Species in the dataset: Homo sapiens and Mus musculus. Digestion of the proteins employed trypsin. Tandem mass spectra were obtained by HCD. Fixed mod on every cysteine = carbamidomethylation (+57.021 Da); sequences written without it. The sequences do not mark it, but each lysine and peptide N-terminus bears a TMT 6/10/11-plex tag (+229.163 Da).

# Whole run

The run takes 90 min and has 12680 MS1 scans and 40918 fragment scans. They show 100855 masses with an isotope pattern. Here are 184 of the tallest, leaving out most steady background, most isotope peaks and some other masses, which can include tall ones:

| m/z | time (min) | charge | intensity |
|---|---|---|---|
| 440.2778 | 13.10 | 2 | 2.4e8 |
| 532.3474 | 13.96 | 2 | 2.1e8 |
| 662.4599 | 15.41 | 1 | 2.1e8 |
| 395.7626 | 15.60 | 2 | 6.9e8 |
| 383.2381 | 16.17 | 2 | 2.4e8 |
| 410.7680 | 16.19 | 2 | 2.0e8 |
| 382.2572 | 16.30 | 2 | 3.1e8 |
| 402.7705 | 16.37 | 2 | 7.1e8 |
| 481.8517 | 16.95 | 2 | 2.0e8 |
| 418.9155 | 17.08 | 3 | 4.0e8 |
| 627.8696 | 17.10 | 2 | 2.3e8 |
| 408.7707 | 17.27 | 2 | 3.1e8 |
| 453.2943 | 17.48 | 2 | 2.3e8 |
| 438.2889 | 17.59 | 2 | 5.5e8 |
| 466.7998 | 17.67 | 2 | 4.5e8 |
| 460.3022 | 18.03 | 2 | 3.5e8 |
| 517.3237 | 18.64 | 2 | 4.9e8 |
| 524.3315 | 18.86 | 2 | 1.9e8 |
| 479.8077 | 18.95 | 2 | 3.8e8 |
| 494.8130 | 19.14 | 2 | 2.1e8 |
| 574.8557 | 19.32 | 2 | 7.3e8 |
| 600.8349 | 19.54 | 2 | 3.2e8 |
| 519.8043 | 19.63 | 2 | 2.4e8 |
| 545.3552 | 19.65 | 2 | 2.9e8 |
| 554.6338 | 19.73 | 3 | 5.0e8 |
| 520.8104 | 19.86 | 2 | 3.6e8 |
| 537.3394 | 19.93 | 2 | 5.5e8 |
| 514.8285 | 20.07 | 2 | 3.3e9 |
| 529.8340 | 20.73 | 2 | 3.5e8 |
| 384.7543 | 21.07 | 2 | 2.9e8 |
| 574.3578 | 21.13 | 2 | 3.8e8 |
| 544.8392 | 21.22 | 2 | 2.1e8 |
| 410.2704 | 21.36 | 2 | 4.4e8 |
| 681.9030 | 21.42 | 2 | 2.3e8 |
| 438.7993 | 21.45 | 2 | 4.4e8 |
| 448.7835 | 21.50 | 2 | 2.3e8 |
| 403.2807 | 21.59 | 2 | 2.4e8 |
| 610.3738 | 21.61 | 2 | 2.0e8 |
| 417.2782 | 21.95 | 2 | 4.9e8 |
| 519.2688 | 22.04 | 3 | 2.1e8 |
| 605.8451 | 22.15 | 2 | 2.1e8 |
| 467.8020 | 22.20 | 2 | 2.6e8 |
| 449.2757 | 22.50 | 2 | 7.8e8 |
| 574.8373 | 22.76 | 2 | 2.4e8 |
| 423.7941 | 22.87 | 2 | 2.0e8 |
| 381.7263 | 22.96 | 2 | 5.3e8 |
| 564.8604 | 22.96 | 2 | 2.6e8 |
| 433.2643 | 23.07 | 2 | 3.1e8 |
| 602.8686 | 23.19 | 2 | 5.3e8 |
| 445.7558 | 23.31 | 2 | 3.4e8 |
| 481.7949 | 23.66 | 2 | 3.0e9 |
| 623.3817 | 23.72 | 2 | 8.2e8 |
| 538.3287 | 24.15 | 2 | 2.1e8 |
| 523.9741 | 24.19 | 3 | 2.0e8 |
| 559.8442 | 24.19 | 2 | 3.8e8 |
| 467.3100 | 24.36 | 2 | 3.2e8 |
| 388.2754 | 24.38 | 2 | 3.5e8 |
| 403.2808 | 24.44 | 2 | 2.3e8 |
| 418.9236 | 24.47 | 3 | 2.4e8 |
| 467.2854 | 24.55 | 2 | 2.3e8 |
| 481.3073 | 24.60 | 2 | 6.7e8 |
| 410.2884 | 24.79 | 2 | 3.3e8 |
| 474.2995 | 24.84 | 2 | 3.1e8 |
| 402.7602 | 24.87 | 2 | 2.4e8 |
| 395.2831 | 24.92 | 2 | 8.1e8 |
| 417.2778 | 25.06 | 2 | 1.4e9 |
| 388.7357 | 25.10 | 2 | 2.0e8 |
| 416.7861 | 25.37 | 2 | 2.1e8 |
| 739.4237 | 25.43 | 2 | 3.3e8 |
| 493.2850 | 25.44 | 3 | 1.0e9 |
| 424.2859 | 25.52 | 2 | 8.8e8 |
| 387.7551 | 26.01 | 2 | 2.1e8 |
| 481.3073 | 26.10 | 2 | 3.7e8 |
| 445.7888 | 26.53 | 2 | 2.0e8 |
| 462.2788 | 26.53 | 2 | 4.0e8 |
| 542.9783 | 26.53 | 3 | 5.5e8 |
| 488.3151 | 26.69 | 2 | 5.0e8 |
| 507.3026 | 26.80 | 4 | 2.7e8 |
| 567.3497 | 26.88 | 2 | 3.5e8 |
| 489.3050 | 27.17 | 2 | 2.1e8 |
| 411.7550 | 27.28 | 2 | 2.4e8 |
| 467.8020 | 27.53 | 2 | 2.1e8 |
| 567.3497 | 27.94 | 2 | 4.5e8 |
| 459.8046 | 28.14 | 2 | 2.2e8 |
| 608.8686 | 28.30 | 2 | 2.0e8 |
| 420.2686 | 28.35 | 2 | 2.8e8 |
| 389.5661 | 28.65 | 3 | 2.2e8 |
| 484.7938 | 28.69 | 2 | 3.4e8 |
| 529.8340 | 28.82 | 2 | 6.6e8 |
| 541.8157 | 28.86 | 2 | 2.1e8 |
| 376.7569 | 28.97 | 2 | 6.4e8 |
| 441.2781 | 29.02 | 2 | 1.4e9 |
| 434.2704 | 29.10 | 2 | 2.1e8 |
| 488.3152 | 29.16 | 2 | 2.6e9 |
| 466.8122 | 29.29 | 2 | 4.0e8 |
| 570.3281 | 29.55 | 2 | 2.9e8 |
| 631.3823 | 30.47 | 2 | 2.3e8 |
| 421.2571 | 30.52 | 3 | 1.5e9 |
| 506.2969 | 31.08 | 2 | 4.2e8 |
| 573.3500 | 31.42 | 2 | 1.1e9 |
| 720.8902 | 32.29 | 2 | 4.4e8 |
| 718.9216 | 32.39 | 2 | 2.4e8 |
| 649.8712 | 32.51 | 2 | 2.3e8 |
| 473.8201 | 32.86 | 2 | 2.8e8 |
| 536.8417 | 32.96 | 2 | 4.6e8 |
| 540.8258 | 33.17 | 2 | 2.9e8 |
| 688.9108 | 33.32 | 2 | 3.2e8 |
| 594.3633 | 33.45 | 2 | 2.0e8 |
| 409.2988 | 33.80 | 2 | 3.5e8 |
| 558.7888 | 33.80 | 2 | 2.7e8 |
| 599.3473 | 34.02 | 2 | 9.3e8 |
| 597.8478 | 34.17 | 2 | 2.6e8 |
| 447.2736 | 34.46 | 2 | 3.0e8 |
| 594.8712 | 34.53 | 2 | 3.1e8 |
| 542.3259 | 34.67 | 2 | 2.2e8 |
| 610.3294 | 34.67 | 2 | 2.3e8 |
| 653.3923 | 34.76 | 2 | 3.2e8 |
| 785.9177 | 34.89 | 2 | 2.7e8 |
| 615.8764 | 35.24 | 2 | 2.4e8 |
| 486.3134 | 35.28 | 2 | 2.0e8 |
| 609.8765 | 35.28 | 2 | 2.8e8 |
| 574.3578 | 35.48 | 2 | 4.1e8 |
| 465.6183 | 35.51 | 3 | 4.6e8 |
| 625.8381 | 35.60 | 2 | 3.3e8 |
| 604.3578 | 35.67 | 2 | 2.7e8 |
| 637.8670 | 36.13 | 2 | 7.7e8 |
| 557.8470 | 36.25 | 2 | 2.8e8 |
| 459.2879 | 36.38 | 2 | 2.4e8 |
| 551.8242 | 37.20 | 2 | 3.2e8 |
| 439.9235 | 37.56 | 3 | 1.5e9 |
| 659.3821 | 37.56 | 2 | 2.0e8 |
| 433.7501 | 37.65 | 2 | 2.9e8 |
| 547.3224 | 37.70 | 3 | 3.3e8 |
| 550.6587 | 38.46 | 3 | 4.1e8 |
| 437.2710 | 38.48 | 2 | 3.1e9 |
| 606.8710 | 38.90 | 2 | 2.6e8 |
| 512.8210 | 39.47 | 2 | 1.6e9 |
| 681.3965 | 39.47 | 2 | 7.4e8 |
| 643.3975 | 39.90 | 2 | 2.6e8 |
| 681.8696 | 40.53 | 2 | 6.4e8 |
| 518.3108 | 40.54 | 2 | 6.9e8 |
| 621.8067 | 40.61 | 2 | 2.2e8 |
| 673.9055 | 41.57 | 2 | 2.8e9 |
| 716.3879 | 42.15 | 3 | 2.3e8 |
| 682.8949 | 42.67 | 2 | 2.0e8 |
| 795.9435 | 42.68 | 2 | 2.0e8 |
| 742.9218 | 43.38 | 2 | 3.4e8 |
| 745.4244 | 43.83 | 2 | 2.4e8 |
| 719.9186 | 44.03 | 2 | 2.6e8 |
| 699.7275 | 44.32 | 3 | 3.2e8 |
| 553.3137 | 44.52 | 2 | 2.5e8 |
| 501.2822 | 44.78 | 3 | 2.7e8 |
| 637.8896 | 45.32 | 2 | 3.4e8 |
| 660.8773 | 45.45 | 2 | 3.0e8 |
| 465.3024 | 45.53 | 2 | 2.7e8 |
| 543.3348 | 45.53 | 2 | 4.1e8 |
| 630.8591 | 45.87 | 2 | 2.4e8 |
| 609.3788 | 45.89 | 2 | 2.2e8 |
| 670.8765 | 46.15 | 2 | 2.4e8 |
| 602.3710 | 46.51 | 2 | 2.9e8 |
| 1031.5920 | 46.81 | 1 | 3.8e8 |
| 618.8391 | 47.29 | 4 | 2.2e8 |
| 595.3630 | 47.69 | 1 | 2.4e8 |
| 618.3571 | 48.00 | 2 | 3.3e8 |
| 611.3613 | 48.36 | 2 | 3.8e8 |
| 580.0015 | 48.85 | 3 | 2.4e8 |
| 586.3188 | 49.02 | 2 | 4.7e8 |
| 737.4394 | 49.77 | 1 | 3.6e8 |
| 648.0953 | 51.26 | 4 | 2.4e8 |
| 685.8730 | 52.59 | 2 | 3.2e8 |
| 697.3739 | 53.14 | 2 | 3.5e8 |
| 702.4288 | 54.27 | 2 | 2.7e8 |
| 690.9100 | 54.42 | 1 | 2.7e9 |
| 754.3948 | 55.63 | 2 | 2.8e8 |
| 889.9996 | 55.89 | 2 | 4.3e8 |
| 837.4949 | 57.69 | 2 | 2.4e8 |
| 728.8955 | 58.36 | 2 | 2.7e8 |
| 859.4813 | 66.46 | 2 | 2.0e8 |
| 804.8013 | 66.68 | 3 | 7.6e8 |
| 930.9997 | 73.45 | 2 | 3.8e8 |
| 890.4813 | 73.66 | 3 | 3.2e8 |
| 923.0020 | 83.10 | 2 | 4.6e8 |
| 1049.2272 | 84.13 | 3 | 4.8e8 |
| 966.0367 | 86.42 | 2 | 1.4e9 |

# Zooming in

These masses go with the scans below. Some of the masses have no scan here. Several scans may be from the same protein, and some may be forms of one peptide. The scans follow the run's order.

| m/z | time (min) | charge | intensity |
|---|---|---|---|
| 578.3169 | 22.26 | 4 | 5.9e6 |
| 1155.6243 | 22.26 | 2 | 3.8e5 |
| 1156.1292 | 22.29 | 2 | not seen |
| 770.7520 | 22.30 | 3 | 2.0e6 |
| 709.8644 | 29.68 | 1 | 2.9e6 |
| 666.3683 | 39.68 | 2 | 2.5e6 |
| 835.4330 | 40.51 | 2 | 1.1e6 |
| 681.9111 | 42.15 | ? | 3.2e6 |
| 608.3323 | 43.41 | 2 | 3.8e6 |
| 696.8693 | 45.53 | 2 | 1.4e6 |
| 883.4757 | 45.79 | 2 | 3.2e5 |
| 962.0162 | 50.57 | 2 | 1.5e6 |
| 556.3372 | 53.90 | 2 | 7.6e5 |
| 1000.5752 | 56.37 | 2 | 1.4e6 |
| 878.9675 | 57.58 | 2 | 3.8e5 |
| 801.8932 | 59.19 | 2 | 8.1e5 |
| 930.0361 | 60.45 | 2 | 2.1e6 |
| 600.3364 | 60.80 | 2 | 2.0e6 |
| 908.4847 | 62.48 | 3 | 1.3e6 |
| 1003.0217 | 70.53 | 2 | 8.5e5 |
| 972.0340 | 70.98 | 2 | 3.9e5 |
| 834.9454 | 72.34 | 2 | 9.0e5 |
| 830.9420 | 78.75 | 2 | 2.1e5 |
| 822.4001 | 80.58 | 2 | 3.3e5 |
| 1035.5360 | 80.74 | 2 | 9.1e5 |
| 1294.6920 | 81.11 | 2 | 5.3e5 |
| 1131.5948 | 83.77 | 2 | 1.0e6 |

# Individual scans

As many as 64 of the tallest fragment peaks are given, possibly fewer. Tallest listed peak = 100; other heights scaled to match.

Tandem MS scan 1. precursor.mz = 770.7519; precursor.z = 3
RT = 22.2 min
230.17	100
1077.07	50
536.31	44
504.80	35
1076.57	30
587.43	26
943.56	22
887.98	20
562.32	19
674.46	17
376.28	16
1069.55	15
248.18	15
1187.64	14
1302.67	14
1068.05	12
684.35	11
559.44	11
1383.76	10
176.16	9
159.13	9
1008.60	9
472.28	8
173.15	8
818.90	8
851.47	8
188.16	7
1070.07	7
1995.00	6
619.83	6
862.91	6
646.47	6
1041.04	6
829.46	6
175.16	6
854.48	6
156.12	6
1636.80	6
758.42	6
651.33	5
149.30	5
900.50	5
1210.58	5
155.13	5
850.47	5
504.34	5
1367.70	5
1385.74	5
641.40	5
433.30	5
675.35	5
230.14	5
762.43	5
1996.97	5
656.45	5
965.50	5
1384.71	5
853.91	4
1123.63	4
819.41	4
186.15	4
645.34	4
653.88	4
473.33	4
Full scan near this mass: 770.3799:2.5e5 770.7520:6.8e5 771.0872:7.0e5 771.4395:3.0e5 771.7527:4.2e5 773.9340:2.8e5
First choice: KSPGDEDDKDCK
Certainty: secure, 99%
Source protein: Hepatoma-derived growth factor-related protein 3 (Hdgfl3, Q9JMG7)
Peak annotations: 376.28: y1; 536.31: y2; 651.33: y3; 1008.60: y4; 504.80: y4^2+; 1123.63: y5; 562.32: y5^2+; 619.83: y6^2+; 1367.70: y7; 684.35: y7^2+; 1636.80: y10; 818.90: y10^2+; 587.43: b1; 674.46: b2; 943.56: b5; 472.28: b5^2+; 1187.64: b7; 1302.67: b8; 887.98: b10^2+; 675.35: y7-H2O^2+; 853.91: y11-NH3^2+; 656.45: b2-H2O; 559.44: a1; 646.47: a2; 230.17: intact tag

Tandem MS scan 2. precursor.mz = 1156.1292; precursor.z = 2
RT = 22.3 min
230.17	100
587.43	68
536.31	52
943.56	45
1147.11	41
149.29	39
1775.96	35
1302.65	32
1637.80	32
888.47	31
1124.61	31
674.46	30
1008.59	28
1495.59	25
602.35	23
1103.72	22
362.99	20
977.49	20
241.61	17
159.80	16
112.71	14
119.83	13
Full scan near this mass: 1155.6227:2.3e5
First choice: KSPGDEDDKDCK at M+1
Certainty: favoured, 80%
Could also be: something unlisted, outside chance, 20%
Source protein: Hepatoma-derived growth factor-related protein 3 (Hdgfl3, Q9JMG7), if the peptide is right
Peak annotations: 536.31: y2; 1008.59: y4; 587.43: b1; 674.46: b2; 943.56: b5; 1302.65: b8; 1147.11: precursor-NH3^2+; 230.17: intact tag

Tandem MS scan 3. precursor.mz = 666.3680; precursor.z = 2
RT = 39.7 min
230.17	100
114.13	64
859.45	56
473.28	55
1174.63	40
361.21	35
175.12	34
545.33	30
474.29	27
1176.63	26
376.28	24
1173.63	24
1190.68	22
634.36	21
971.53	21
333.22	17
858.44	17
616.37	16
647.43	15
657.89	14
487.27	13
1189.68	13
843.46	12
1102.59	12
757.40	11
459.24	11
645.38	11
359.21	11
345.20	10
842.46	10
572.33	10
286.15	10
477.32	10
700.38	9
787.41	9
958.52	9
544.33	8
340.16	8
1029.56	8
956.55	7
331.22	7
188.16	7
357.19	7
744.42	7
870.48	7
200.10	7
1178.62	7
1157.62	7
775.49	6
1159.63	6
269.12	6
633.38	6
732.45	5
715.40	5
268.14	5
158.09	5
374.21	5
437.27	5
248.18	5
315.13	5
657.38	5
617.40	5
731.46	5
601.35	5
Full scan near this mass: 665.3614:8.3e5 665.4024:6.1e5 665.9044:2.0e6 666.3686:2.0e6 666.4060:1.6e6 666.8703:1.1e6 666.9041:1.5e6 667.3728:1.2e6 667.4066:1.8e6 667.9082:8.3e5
First choice: MLAAQDVAQR
Certainty: secure, 99%
Source protein: Small ribosomal subunit protein uS11 (Rps14, P62264)
Peak annotations: 175.12: y1; 374.21: y3; 473.28: y4; 787.41: y7; 858.44: y8; 971.53: y9; 361.21: b1; 474.29: b2; 545.33: b3; 616.37: b4; 744.42: b5; 859.45: b6; 958.52: b7; 1029.56: b8; 1157.62: b9; 158.09: y1-NH3; 286.15: y2-NH3; 357.19: y3-NH3; 333.22: a1; 315.13: int. AQD; 230.17: intact tag

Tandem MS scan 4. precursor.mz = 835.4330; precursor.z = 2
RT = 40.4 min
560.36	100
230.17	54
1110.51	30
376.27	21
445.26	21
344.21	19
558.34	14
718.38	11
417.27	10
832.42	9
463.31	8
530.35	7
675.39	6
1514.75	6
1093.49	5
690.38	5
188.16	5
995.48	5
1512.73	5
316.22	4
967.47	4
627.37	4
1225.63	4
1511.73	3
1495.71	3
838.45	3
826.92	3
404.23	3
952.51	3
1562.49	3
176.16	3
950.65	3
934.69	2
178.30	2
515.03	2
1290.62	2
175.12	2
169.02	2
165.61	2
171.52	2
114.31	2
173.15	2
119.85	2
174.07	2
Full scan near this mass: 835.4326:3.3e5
First choice: NTLCNYDPSK
Certainty: secure, 99%
Source protein: Neurexophilin-1 (Nxph1, Q61200)
Peak annotations: 376.27: y1; 463.31: y2; 560.36: y3; 675.39: y4; 838.45: y5; 344.21: b1; 445.26: b2; 558.34: b3; 718.38: b4; 832.42: b5; 995.48: b6; 1110.51: b7; 316.22: a1; 417.27: a2; 530.35: a3; 690.38: a4; 826.92: precursor-NH3^2+; 230.17: intact tag

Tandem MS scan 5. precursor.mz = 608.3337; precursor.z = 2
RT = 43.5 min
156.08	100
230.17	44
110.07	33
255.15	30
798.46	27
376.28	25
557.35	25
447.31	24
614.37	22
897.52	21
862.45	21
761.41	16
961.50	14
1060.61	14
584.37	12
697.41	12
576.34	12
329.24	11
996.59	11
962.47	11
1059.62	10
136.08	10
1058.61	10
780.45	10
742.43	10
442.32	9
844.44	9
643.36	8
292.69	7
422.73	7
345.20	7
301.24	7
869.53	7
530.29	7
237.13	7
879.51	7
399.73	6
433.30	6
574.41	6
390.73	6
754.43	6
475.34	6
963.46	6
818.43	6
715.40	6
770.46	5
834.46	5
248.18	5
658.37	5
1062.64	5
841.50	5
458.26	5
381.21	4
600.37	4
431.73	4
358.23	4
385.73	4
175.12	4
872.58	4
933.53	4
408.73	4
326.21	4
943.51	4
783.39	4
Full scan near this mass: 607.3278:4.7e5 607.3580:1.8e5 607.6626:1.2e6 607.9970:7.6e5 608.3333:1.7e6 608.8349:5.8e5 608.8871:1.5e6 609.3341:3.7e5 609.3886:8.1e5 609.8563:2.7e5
First choice: VLDGM(ox)TVVH
Certainty: favoured, 70%
Could also be: VIDGM(ox)TVVH, outside chance, 30%
Source protein: Peptidyl-prolyl cis-trans isomerase C (Ppic, P30412)
Peak annotations under the best match: 156.08: y1; 255.15: y2; 329.24: b1; 442.32: b2; 557.35: b3; 614.37: b4; 761.41: b5; 862.45: b6; 237.13: y2-H2O; 697.41: b5-CH4SO; 798.46: b6-CH4SO; 844.44: b6-H2O; 897.52: b7-CH4SO; 943.51: b7-H2O; 996.59: b8-CH4SO; 301.24: a1; 834.46: a6; 576.34: precursor-CH4SO^2+; 110.07: H immonium; 230.17: intact tag

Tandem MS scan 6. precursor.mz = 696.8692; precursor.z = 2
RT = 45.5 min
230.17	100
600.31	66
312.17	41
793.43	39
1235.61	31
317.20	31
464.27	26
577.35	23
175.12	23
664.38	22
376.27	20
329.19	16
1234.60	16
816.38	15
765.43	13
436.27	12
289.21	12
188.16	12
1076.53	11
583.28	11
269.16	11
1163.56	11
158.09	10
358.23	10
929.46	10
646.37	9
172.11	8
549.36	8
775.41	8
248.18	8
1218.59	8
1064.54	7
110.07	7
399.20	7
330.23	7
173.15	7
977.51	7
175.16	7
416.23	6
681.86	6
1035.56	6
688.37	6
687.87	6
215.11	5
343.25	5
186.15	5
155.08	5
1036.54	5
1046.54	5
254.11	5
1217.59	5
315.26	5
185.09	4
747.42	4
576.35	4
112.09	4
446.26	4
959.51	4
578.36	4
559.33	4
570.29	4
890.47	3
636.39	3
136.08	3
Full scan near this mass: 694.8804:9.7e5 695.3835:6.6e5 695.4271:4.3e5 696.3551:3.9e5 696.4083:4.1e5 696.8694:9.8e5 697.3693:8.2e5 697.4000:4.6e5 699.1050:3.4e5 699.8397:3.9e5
First choice: SFLSEPSSPGR
Certainty: secure, 99%
Source protein: Protein virilizer homolog (Virma, A2AIV2)
Peak annotations: 175.12: y1; 329.19: y3; 416.23: y4; 600.31: y6; 816.38: y8; 929.46: y9; 1076.53: y10; 317.20: b1; 464.27: b2; 577.35: b3; 664.38: b4; 793.43: b5; 890.47: b6; 977.51: b7; 1064.54: b8; 158.09: y1-NH3; 215.11: y2-NH3; 312.17: y3-NH3; 399.20: y4-NH3; 583.28: y6-NH3; 446.26: b2-H2O; 646.37: b4-H2O; 775.41: b5-H2O; 959.51: b7-H2O; 1046.54: b8-H2O; 289.21: a1; 436.27: a2; 549.36: a3; 765.43: a5; 687.87: precursor-H2O^2+; 155.08: int. PG; 185.09: int. PS; 112.09: R-NH3 immonium; 230.17: intact tag; 688.37: precursor-H2O^2+ iso1

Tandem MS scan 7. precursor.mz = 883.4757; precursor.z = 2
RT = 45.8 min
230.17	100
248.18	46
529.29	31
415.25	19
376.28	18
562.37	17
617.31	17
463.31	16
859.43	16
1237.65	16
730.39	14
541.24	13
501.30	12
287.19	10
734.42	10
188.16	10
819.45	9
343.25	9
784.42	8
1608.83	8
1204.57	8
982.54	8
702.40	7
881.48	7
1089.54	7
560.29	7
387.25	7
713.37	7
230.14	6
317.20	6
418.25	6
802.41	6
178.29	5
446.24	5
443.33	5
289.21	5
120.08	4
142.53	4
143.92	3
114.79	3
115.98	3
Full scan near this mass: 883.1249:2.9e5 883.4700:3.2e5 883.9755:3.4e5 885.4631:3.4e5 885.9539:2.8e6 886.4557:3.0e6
First choice: GQNPSATFGDVSK
Certainty: secure, 99%
Source protein: TOX high mobility group box family member 2 (TOX2, Q96NM4, Homo sapiens)
Peak annotations: 376.28: y1; 463.31: y2; 562.37: y3; 734.42: y5; 881.48: y6; 982.54: y7; 1237.65: y10; 287.19: b1; 415.25: b2; 529.29: b3; 713.37: b5; 784.42: b6; 1089.54: b9; 1204.57: b10; 387.25: a2; 501.30: a3; 120.08: F immonium; 230.17: intact tag

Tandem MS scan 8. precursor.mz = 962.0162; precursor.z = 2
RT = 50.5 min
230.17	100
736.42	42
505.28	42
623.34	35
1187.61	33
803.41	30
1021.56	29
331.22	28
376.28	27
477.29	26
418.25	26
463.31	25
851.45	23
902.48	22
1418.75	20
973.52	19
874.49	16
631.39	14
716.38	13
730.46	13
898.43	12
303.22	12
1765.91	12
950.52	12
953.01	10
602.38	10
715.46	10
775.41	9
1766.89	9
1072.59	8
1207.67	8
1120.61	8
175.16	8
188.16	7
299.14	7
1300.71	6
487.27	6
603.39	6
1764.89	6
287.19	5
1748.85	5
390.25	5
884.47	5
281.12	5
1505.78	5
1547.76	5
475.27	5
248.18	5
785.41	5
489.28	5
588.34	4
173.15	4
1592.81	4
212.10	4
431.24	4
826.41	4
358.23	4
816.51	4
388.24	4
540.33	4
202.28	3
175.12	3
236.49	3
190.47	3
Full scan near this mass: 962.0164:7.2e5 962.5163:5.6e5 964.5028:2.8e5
First choice: TSSPNSVAVDICSK
Certainty: secure, 99%
Source protein: HEAT repeat-containing protein 3 (Heatr3, Q8BQM4)
Peak annotations: 376.28: y1; 463.31: y2; 623.34: y3; 736.42: y4; 851.45: y5; 950.52: y6; 1021.56: y7; 1207.67: y9; 1418.75: y11; 1505.78: y12; 1592.81: y13; 331.22: b1; 418.25: b2; 505.28: b3; 716.38: b5; 803.41: b6; 902.48: b7; 973.52: b8; 1072.59: b9; 1187.61: b10; 1300.71: b11; 1547.76: b13; 487.27: b3-H2O; 785.41: b6-H2O; 884.47: b7-H2O; 303.22: a1; 390.25: a2; 477.29: a3; 874.49: a7; 953.01: precursor-H2O^2+; 212.10: int. PN; 281.12: int. SPN-H2O; 299.14: int. SPN; 230.17: intact tag

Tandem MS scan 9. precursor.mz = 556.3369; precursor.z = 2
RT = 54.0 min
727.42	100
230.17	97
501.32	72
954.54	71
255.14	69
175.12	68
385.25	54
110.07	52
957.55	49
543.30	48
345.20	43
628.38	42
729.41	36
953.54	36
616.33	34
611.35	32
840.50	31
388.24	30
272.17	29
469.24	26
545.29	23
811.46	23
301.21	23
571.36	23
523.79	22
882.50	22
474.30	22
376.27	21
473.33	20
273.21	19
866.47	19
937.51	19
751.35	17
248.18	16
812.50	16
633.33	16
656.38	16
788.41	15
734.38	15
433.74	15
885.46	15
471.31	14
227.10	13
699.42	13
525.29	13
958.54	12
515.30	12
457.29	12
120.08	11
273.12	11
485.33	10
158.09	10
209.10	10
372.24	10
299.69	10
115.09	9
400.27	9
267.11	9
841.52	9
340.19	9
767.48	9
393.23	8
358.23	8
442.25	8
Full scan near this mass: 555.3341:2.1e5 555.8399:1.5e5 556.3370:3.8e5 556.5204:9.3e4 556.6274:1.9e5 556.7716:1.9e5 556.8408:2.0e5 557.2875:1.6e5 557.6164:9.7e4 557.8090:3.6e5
First choice: ASLPELPR
Certainty: probable, 95%
Source protein: WAS/WASL-interacting protein family member 2 (Wipf2, Q6PEV3)
Peak annotations: 175.12: y1; 272.17: y2; 385.25: y3; 611.35: y5; 811.46: y7; 301.21: b1; 388.24: b2; 501.32: b3; 727.42: b5; 840.50: b6; 158.09: y1-NH3; 255.14: y2-NH3; 273.21: a1; 473.33: a3; 699.42: a5; 340.19: int. LPE; 230.17: intact tag

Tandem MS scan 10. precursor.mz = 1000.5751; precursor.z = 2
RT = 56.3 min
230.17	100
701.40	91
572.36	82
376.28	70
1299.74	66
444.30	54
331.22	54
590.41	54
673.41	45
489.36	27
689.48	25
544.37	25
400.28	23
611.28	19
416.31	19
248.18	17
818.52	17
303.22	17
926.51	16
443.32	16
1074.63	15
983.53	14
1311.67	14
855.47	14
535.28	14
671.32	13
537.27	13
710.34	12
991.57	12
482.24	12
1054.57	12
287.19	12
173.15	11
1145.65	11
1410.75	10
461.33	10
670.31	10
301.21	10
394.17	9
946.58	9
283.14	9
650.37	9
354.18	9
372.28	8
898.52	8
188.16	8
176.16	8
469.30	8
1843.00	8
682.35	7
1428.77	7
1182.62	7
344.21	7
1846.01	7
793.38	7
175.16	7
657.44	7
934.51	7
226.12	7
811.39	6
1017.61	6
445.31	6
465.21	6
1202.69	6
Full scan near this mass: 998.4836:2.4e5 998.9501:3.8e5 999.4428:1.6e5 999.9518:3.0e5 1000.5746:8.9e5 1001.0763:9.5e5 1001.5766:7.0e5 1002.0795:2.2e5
First choice: TLQEPGAGAQEVTLK
Certainty: secure, 99%
Source protein: Family with sequence similarity 171, member A1 (Fam171a1, A2ATK9)
Peak annotations: 376.28: y1; 489.36: y2; 590.41: y3; 689.48: y4; 818.52: y5; 946.58: y6; 1017.61: y7; 1074.63: y8; 1202.69: y10; 1299.74: y11; 650.37: y11^2+; 1428.77: y12; 331.22: b1; 444.30: b2; 572.36: b3; 701.40: b4; 855.47: b6; 926.51: b7; 983.53: b8; 1054.57: b9; 1182.62: b10; 1311.67: b11; 1410.75: b12; 303.22: a1; 416.31: a2; 544.37: a3; 673.41: a4; 898.52: a7; 991.57: precursor-H2O^2+; 226.12: int. PGA; 283.14: int. PGAG; 354.18: int. PGAGA; 482.24: int. PGAGAQ; 230.17: intact tag

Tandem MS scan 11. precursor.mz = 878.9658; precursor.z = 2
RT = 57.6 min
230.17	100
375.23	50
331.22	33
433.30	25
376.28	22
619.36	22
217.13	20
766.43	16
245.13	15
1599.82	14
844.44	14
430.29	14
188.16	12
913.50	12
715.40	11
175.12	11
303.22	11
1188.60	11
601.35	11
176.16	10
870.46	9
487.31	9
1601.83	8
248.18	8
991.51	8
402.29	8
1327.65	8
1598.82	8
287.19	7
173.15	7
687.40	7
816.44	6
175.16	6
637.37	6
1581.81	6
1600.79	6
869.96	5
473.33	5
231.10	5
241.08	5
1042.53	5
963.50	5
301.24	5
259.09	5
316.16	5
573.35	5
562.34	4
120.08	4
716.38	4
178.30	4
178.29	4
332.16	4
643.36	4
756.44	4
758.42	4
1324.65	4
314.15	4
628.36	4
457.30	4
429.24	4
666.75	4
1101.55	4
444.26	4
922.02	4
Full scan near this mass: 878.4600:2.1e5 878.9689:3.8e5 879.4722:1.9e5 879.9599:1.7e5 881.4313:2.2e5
First choice: TVGNNEFFGEGK
Certainty: secure, 99%
Source protein: Double-stranded RNA-binding protein Staufen homolog 2 (Stau2, Q8CJ67)
Peak annotations: 376.28: y1; 433.30: y2; 562.34: y3; 619.36: y4; 766.43: y5; 913.50: y6; 1042.53: y7; 1327.65: y10; 331.22: b1; 430.29: b2; 487.31: b3; 601.35: b4; 715.40: b5; 844.44: b6; 991.51: b7; 1324.65: b10; 303.22: a1; 402.29: a2; 573.35: a4; 687.40: a5; 816.44: a6; 869.96: precursor-H2O^2+; 870.46: precursor-NH3^2+; 120.08: F immonium; 230.17: intact tag

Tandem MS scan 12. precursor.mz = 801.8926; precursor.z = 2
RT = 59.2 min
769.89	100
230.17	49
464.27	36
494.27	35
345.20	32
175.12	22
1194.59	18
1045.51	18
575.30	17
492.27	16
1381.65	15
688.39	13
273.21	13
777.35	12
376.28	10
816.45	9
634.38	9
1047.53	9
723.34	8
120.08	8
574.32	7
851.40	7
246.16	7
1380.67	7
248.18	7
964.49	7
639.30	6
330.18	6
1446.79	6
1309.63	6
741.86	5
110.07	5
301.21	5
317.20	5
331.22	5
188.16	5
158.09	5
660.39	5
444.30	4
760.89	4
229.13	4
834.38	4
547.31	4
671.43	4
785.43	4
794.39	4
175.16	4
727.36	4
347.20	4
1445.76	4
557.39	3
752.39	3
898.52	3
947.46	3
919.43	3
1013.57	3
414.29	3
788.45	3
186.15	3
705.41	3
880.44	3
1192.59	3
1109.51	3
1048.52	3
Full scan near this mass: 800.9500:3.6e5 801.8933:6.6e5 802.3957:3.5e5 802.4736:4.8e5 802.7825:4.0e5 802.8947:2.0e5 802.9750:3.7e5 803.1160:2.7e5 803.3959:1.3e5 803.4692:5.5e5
First choice: DFM(ox)IQGGDFTAR
Certainty: secure, 99%
Source protein: Peptidyl-prolyl cis-trans isomerase C (Ppic, P30412)
Peak annotations: 175.12: y1; 246.16: y2; 347.20: y3; 494.27: y4; 723.34: y7; 851.40: y8; 964.49: y9; 345.20: b1; 492.27: b2; 639.30: b3; 752.39: b4; 880.44: b5; 1109.51: b8; 158.09: y1-NH3; 229.13: y2-NH3; 330.18: y3-NH3; 834.38: y8-NH3; 947.46: y9-NH3; 1194.59: y11-CH4SO; 575.30: b3-CH4SO; 688.39: b4-CH4SO; 816.45: b5-CH4SO; 1045.51: b8-CH4SO; 1192.59: b9-CH4SO; 317.20: a1; 464.27: a2; 769.89: precursor-CH4SO^2+; 120.08: F immonium; 230.17: intact tag

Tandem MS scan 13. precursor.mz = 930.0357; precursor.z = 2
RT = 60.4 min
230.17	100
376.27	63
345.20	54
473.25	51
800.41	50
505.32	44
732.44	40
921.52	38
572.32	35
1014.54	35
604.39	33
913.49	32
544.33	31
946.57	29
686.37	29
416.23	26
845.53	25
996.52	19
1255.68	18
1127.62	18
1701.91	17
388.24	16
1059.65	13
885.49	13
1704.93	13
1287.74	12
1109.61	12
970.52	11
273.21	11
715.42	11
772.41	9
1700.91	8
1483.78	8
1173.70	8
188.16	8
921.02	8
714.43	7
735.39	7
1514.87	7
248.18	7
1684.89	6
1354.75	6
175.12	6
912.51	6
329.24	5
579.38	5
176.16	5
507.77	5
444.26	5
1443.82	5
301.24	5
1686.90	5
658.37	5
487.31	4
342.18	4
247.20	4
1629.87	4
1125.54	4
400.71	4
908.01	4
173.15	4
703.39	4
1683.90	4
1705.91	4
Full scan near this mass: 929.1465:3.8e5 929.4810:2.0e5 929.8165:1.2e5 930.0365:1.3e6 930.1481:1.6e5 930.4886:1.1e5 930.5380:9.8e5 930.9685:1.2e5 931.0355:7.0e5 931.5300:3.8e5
First choice: DAGVNNLTIQVEK
Certainty: secure, 99%
Source protein: Proton-coupled zinc antiporter SLC30A5 (Slc30a5, Q8R4H9)
Peak annotations: 376.27: y1; 505.32: y2; 604.39: y3; 732.44: y4; 845.53: y5; 946.57: y6; 1059.65: y7; 1173.70: y8; 1287.74: y9; 1443.82: y11; 1514.87: y12; 345.20: b1; 416.23: b2; 473.25: b3; 572.32: b4; 686.37: b5; 800.41: b6; 913.49: b7; 1014.54: b8; 1127.62: b9; 1255.68: b10; 1354.75: b11; 1483.78: b12; 487.31: y2-H2O; 714.43: y4-H2O; 715.42: y4-NH3; 996.52: b8-H2O; 1109.61: b9-H2O; 388.24: a2; 544.33: a4; 658.37: a5; 772.41: a6; 885.49: a7; 921.02: precursor-H2O^2+; 921.52: precursor-NH3^2+; 342.18: int. NNL; 230.17: intact tag

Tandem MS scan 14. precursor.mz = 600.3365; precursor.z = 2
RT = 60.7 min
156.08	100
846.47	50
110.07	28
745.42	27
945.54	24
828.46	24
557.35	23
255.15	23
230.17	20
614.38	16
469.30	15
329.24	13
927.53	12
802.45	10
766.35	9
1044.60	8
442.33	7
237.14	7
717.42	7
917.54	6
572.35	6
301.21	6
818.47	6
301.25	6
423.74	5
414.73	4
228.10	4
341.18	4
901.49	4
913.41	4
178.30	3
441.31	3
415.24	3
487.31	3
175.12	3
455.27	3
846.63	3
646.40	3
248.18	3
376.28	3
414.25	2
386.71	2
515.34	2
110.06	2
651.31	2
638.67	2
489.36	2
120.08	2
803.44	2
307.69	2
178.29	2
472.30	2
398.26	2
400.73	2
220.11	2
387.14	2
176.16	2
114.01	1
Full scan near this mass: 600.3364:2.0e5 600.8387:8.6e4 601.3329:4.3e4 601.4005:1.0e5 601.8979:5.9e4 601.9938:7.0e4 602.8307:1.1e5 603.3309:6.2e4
First choice: VLDGMTVVH
Certainty: favoured, 70%
Could also be: VIDGMTVVH, outside chance, 30%
Source protein: Peptidyl-prolyl cis-trans isomerase C (Ppic, P30412)
Peak annotations under the best match: 156.08: y1; 255.15: y2; 455.27: y4; 329.24: b1; 442.33: b2; 557.35: b3; 614.38: b4; 745.42: b5; 846.47: b6; 945.54: b7; 1044.60: b8; 237.14: y2-H2O; 828.46: b6-H2O; 927.53: b7-H2O; 301.25: a1; 717.42: a5; 818.47: a6; 917.54: a7; 110.07: H immonium; 230.17: intact tag

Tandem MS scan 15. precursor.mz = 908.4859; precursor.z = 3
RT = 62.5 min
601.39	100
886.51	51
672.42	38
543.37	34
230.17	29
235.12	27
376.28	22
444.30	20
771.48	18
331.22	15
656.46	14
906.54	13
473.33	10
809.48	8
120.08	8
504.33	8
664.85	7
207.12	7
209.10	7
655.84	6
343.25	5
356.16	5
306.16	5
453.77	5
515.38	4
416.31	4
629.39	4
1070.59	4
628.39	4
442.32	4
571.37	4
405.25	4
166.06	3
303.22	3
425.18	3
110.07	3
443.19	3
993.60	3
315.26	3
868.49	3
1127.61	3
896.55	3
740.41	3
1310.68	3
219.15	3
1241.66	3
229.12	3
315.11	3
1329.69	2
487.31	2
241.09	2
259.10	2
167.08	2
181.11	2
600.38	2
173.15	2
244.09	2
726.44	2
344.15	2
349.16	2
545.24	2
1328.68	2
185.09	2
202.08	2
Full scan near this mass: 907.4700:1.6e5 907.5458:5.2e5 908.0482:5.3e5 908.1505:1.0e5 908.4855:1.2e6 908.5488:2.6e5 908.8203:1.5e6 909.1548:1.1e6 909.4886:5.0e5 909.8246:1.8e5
First choice: no reliable match

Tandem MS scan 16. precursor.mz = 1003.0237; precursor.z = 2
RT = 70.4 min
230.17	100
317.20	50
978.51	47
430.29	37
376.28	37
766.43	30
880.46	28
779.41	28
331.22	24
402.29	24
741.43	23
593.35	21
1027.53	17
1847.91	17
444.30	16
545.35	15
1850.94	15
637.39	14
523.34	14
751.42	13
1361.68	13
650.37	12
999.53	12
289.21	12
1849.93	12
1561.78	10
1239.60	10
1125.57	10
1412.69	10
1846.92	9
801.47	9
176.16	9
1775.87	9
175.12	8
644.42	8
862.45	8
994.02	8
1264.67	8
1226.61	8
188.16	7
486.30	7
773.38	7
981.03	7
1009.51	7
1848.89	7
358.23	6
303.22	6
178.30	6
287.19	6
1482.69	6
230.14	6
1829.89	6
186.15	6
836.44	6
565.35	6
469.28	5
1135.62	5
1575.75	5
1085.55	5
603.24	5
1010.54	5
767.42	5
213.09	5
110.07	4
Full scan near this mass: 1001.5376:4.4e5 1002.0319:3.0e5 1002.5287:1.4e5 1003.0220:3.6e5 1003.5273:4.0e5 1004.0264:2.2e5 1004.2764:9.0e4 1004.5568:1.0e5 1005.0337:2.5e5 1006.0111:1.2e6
First choice: SIYGETFPDENFK
Certainty: secure, 99%
Source protein: Peptidyl-prolyl cis-trans isomerase C (Ppic, P30412)
Peak annotations: 376.28: y1; 523.34: y2; 637.39: y3; 766.43: y4; 978.51: y6; 1125.57: y7; 1412.69: y10; 1575.75: y11; 317.20: b1; 430.29: b2; 593.35: b3; 650.37: b4; 779.41: b5; 880.46: b6; 1027.53: b7; 1239.60: b9; 1482.69: b11; 862.45: b6-H2O; 1009.51: b7-H2O; 289.21: a1; 402.29: a2; 565.35: a3; 751.42: a5; 999.53: a7; 213.09: int. PD; 603.24: int. PDENF; 230.17: intact tag

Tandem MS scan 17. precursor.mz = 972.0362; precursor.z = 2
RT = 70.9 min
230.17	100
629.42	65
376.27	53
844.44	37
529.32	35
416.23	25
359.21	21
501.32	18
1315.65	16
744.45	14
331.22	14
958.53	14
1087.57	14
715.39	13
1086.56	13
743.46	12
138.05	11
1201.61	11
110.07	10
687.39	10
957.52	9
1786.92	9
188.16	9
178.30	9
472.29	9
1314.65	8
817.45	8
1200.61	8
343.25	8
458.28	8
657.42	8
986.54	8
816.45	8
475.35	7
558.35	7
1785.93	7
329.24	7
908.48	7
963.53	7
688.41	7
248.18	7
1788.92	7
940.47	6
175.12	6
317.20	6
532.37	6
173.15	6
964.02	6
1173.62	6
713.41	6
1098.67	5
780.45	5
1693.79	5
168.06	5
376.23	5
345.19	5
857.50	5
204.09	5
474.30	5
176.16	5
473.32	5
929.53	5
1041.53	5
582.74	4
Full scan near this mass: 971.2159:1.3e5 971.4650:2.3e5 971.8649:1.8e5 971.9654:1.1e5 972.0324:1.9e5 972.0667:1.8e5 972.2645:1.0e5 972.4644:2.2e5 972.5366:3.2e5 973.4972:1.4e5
First choice: EGLWEIENNPGVK
Certainty: secure, 99%
Source protein: Hepatoma-derived growth factor-related protein 3 (Hdgfl3, Q9JMG7)
Peak annotations: 376.27: y1; 475.35: y2; 532.37: y3; 629.42: y4; 743.46: y5; 857.50: y6; 986.54: y7; 359.21: b1; 416.23: b2; 529.32: b3; 715.39: b4; 844.44: b5; 957.52: b6; 1086.56: b7; 1200.61: b8; 1314.65: b9; 331.22: a1; 501.32: a3; 816.45: a5; 929.53: a6; 230.17: intact tag; 1087.57: b7 iso1

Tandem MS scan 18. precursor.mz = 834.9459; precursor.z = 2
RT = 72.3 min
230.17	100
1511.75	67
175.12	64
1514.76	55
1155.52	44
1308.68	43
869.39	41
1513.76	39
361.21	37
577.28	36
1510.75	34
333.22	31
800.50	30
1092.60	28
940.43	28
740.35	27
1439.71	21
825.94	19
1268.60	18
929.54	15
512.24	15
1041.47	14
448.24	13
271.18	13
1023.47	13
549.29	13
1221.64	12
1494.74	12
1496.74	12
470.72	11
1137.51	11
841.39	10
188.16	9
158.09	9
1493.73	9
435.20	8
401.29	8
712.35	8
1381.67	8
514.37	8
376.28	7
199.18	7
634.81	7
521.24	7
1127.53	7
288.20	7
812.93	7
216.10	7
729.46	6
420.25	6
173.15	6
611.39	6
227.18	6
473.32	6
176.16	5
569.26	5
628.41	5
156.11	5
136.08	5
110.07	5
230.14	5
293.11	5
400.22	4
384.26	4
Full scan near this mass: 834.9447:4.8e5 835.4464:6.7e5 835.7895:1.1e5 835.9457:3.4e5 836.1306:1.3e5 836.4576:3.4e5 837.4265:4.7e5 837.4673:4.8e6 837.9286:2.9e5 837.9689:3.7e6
First choice: MSEYEATNLLIR
Certainty: secure, 99%
Source protein: Protein virilizer homolog (Virma, A2AIV2)
Peak annotations: 175.12: y1; 288.20: y2; 401.29: y3; 514.37: y4; 628.41: y5; 729.46: y6; 800.50: y7; 929.54: y8; 1092.60: y9; 1221.64: y10; 1308.68: y11; 361.21: b1; 448.24: b2; 577.28: b3; 740.35: b4; 869.39: b5; 940.43: b6; 1041.47: b7; 1155.52: b8; 1268.60: b9; 1381.67: b10; 158.09: y1-NH3; 271.18: y2-NH3; 384.26: y3-NH3; 611.39: y5-NH3; 1023.47: b7-H2O; 1137.51: b8-H2O; 333.22: a1; 420.25: a2; 549.29: a3; 712.35: a4; 825.94: precursor-H2O^2+; 199.18: int. LL-CO; 216.10: int. TN; 227.18: int. LL; 293.11: int. EY; 400.22: int. ATNL; 136.08: Y immonium; 230.17: intact tag

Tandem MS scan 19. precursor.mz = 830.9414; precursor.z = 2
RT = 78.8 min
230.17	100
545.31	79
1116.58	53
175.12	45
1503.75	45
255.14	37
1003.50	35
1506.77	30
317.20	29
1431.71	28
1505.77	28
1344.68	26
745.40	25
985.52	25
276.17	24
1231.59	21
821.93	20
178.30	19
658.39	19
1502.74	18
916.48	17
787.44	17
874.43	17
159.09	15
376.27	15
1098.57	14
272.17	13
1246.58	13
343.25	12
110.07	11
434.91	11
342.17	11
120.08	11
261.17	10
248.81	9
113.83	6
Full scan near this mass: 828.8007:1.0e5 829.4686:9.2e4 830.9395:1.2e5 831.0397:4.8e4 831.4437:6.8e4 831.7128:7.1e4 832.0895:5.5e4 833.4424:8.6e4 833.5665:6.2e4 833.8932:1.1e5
First choice: SLDIEESIWSPR
Certainty: secure, 99%
Source protein: DNA replication ATP-dependent helicase/nuclease DNA2 (Dna2, Q6ZQJ5)
Peak annotations: 175.12: y1; 272.17: y2; 745.40: y6; 874.43: y7; 1116.58: y9; 1231.59: y10; 1344.68: y11; 317.20: b1; 545.31: b3; 658.39: b4; 787.44: b5; 916.48: b6; 1003.50: b7; 255.14: y2-NH3; 342.17: y3-NH3; 1098.57: y9-H2O; 985.52: b7-H2O; 821.93: precursor-H2O^2+; 159.09: W immonium; 230.17: intact tag

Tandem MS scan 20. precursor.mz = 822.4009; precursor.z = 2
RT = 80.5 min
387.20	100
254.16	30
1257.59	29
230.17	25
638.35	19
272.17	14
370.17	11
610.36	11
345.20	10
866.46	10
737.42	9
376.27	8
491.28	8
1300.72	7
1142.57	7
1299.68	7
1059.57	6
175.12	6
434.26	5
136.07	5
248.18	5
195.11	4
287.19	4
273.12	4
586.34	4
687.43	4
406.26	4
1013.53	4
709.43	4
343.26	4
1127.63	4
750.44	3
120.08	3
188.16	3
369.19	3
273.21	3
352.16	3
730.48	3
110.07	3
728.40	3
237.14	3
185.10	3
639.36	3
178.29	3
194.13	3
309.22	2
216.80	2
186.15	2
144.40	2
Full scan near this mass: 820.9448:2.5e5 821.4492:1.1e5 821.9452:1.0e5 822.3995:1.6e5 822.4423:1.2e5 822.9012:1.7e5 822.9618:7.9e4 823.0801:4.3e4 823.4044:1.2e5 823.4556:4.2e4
First choice: GFGFVEFEDPRD
Certainty: secure, 99%
Source protein: Serine/arginine-rich splicing factor 5 (Srsf5, O35326)
Peak annotations: 387.20: y3; 287.19: b1; 434.26: b2; 491.28: b3; 638.35: b4; 737.42: b5; 866.46: b6; 1013.53: b7; 1142.57: b8; 1257.59: b9; 273.12: y2-NH3; 369.19: y3-H2O; 370.17: y3-NH3; 406.26: a2; 610.36: a4; 709.43: a5; 254.16: int. PR; 352.16: int. FGF; 120.08: F immonium; 230.17: intact tag

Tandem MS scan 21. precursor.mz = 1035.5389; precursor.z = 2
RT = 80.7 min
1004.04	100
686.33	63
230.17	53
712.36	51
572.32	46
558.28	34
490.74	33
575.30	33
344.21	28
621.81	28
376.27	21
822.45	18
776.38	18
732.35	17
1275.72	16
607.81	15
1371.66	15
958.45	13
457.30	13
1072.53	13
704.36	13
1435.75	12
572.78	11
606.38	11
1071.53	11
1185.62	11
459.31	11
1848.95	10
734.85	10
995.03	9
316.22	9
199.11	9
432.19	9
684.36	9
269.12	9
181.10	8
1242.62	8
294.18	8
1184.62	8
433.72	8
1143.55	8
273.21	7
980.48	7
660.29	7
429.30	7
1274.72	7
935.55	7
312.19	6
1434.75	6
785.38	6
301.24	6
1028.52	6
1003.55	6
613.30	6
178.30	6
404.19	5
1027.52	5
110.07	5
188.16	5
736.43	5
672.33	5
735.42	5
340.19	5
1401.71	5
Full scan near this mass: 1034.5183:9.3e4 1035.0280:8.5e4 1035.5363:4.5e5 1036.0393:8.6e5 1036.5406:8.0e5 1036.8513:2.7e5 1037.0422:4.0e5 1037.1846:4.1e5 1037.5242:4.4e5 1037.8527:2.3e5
First choice: NLDCPELISEFM(ox)K
Certainty: secure, 99%
Source protein: Chromobox protein homolog 5 (Cbx5, Q61686)
Peak annotations: 376.27: y1; 344.21: b1; 457.30: b2; 572.32: b3; 732.35: b4; 958.45: b6; 1071.53: b7; 1184.62: b8; 459.31: y2-CH4SO; 606.38: y3-CH4SO; 735.42: y4-CH4SO; 822.45: y5-CH4SO; 1274.72: y9-CH4SO; 1434.75: y10-CH4SO; 316.22: a1; 429.30: a2; 704.36: a4; 230.17: intact tag; 1072.53: b7 iso1; 1185.62: b8 iso1

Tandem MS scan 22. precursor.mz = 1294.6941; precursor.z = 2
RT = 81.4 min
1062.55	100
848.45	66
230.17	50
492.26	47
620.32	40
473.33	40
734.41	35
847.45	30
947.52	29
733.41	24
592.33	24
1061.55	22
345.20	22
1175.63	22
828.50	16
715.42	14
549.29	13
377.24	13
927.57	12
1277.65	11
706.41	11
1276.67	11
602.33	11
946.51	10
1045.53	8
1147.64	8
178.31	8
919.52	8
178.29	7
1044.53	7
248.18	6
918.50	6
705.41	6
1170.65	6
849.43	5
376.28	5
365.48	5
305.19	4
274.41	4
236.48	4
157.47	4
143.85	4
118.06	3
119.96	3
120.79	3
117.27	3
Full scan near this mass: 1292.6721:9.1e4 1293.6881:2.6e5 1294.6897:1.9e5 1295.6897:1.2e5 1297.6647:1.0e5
First choice: N(deam)GSLILVQDSDSDNNSLLPK
Certainty: probable, 90%
Source protein: Ubiquitin carboxyl-terminal hydrolase 40 (Usp40, Q8BWR4)
Peak annotations: 376.28: y1; 473.33: y2; 345.20: b1; 602.33: b4; 715.42: b5; 828.50: b6; 927.57: b7; 1170.65: b9; 230.17: intact tag

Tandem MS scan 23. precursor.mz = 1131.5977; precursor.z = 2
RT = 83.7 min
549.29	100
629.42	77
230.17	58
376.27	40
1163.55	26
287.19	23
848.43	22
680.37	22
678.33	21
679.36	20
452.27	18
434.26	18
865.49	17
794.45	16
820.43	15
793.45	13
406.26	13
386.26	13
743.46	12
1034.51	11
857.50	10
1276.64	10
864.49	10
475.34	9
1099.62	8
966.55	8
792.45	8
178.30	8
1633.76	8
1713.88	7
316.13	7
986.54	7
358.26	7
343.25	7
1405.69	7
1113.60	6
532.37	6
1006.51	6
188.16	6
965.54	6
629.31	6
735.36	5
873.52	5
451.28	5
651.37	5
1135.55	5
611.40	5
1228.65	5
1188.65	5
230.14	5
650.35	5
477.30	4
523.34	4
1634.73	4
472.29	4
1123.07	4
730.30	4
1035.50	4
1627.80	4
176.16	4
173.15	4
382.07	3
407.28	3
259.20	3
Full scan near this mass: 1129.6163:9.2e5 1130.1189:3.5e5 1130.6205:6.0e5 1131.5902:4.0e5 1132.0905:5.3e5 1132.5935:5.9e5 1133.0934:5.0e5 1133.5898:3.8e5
Against scan 17, this peptide measures about 319.12 Da heavier. The peaks in common include scan 17's y1, y2, y3, y4, y5, y6 and y7. Moved by the same mass: that scan's b1 to 678.33 (b4 here), b2 to 735.36 (b5 here), b3 to 848.43 (b6 here), b4 to 1034.51 (b7 here), b5 to 1163.55 (b8 here).
First choice: GFN(deam)EGLWEIENNPGVK
Certainty: secure, 99%
Source protein: Hepatoma-derived growth factor-related protein 3 (Hdgfl3, Q9JMG7)
Peak annotations: 376.27: y1; 475.34: y2; 532.37: y3; 629.42: y4; 743.46: y5; 857.50: y6; 986.54: y7; 1099.62: y8; 1228.65: y9; 1713.88: y13; 287.19: b1; 434.26: b2; 549.29: b3; 678.33: b4; 735.36: b5; 848.43: b6; 1034.51: b7; 1163.55: b8; 1276.64: b9; 1405.69: b10; 1633.76: b12; 358.26: y1-H2O; 611.40: y4-H2O; 259.20: a1; 406.26: a2; 820.43: a6; 1006.51: a7; 1135.55: a8; 1123.07: precursor-NH3^2+; 316.13: int. WE; 230.17: intact tag

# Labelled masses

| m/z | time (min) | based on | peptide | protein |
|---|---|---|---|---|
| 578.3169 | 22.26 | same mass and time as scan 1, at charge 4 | KSPGDEDDKDCK | Hdgfl3 |
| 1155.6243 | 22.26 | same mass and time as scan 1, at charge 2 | KSPGDEDDKDCK | Hdgfl3 |
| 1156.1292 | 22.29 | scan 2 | KSPGDEDDKDCK at M+1 (uncertain) | Hdgfl3, if the peptide is right |
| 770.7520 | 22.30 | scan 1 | KSPGDEDDKDCK | Hdgfl3 |
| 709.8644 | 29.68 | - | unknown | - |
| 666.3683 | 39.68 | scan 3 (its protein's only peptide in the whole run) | MLAAQDVAQR | Rps14 (rests on one peptide) |
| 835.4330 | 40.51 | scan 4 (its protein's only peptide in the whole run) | NTLCNYDPSK | Nxph1 (rests on one peptide) |
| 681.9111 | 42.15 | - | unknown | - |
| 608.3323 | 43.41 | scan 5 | VLDGM(ox)TVVH (I or L uncertain) | Ppic |
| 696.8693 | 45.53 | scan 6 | SFLSEPSSPGR | Virma |
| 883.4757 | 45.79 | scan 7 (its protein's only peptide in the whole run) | GQNPSATFGDVSK | TOX2 (rests on one peptide) |
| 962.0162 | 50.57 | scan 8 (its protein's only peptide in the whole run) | TSSPNSVAVDICSK | Heatr3 (rests on one peptide) |
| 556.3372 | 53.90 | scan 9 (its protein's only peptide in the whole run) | ASLPELPR | Wipf2 (rests on one peptide) |
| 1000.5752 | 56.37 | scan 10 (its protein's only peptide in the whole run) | TLQEPGAGAQEVTLK | Fam171a1 (rests on one peptide) |
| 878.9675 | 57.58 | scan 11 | TVGNNEFFGEGK | Stau2 |
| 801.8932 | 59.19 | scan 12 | DFM(ox)IQGGDFTAR | Ppic |
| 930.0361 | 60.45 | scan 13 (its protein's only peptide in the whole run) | DAGVNNLTIQVEK | Slc30a5 (rests on one peptide) |
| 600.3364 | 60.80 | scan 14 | VLDGMTVVH (I or L uncertain) | Ppic |
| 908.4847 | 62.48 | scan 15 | unknown | - |
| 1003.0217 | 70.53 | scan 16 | SIYGETFPDENFK | Ppic |
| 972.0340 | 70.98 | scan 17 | EGLWEIENNPGVK | Hdgfl3 |
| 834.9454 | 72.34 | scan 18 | MSEYEATNLLIR | Virma |
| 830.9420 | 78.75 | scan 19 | SLDIEESIWSPR | Dna2 |
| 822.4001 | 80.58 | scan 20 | GFGFVEFEDPRD | Srsf5 |
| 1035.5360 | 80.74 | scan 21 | NLDCPELISEFM(ox)K | Cbx5 |
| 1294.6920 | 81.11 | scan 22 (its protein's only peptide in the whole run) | N(deam)GSLILVQDSDSDNNSLLPK | Usp40 (rests on one peptide) |
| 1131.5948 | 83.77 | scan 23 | GFN(deam)EGLWEIENNPGVK | Hdgfl3 |

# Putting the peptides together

- Scans 1, 17 and 23: 3 peptides of Hepatoma-derived growth factor-related protein 3 (Hdgfl3, Q9JMG7). These scans cover residues 80-95 and 160-171 of its 202 residues. Scan 2 may belong here too.
- Scans 5, 12, 14 and 16: 3 peptides of Peptidyl-prolyl cis-trans isomerase C (Ppic, P30412). These scans cover residues 93-104, 111-123 and 166-174 of its 212 residues.
- Scans 6 and 18: 2 peptides of Protein virilizer homolog (Virma, A2AIV2). These scans cover residues 722-733 and 1571-1581 of its 1811 residues.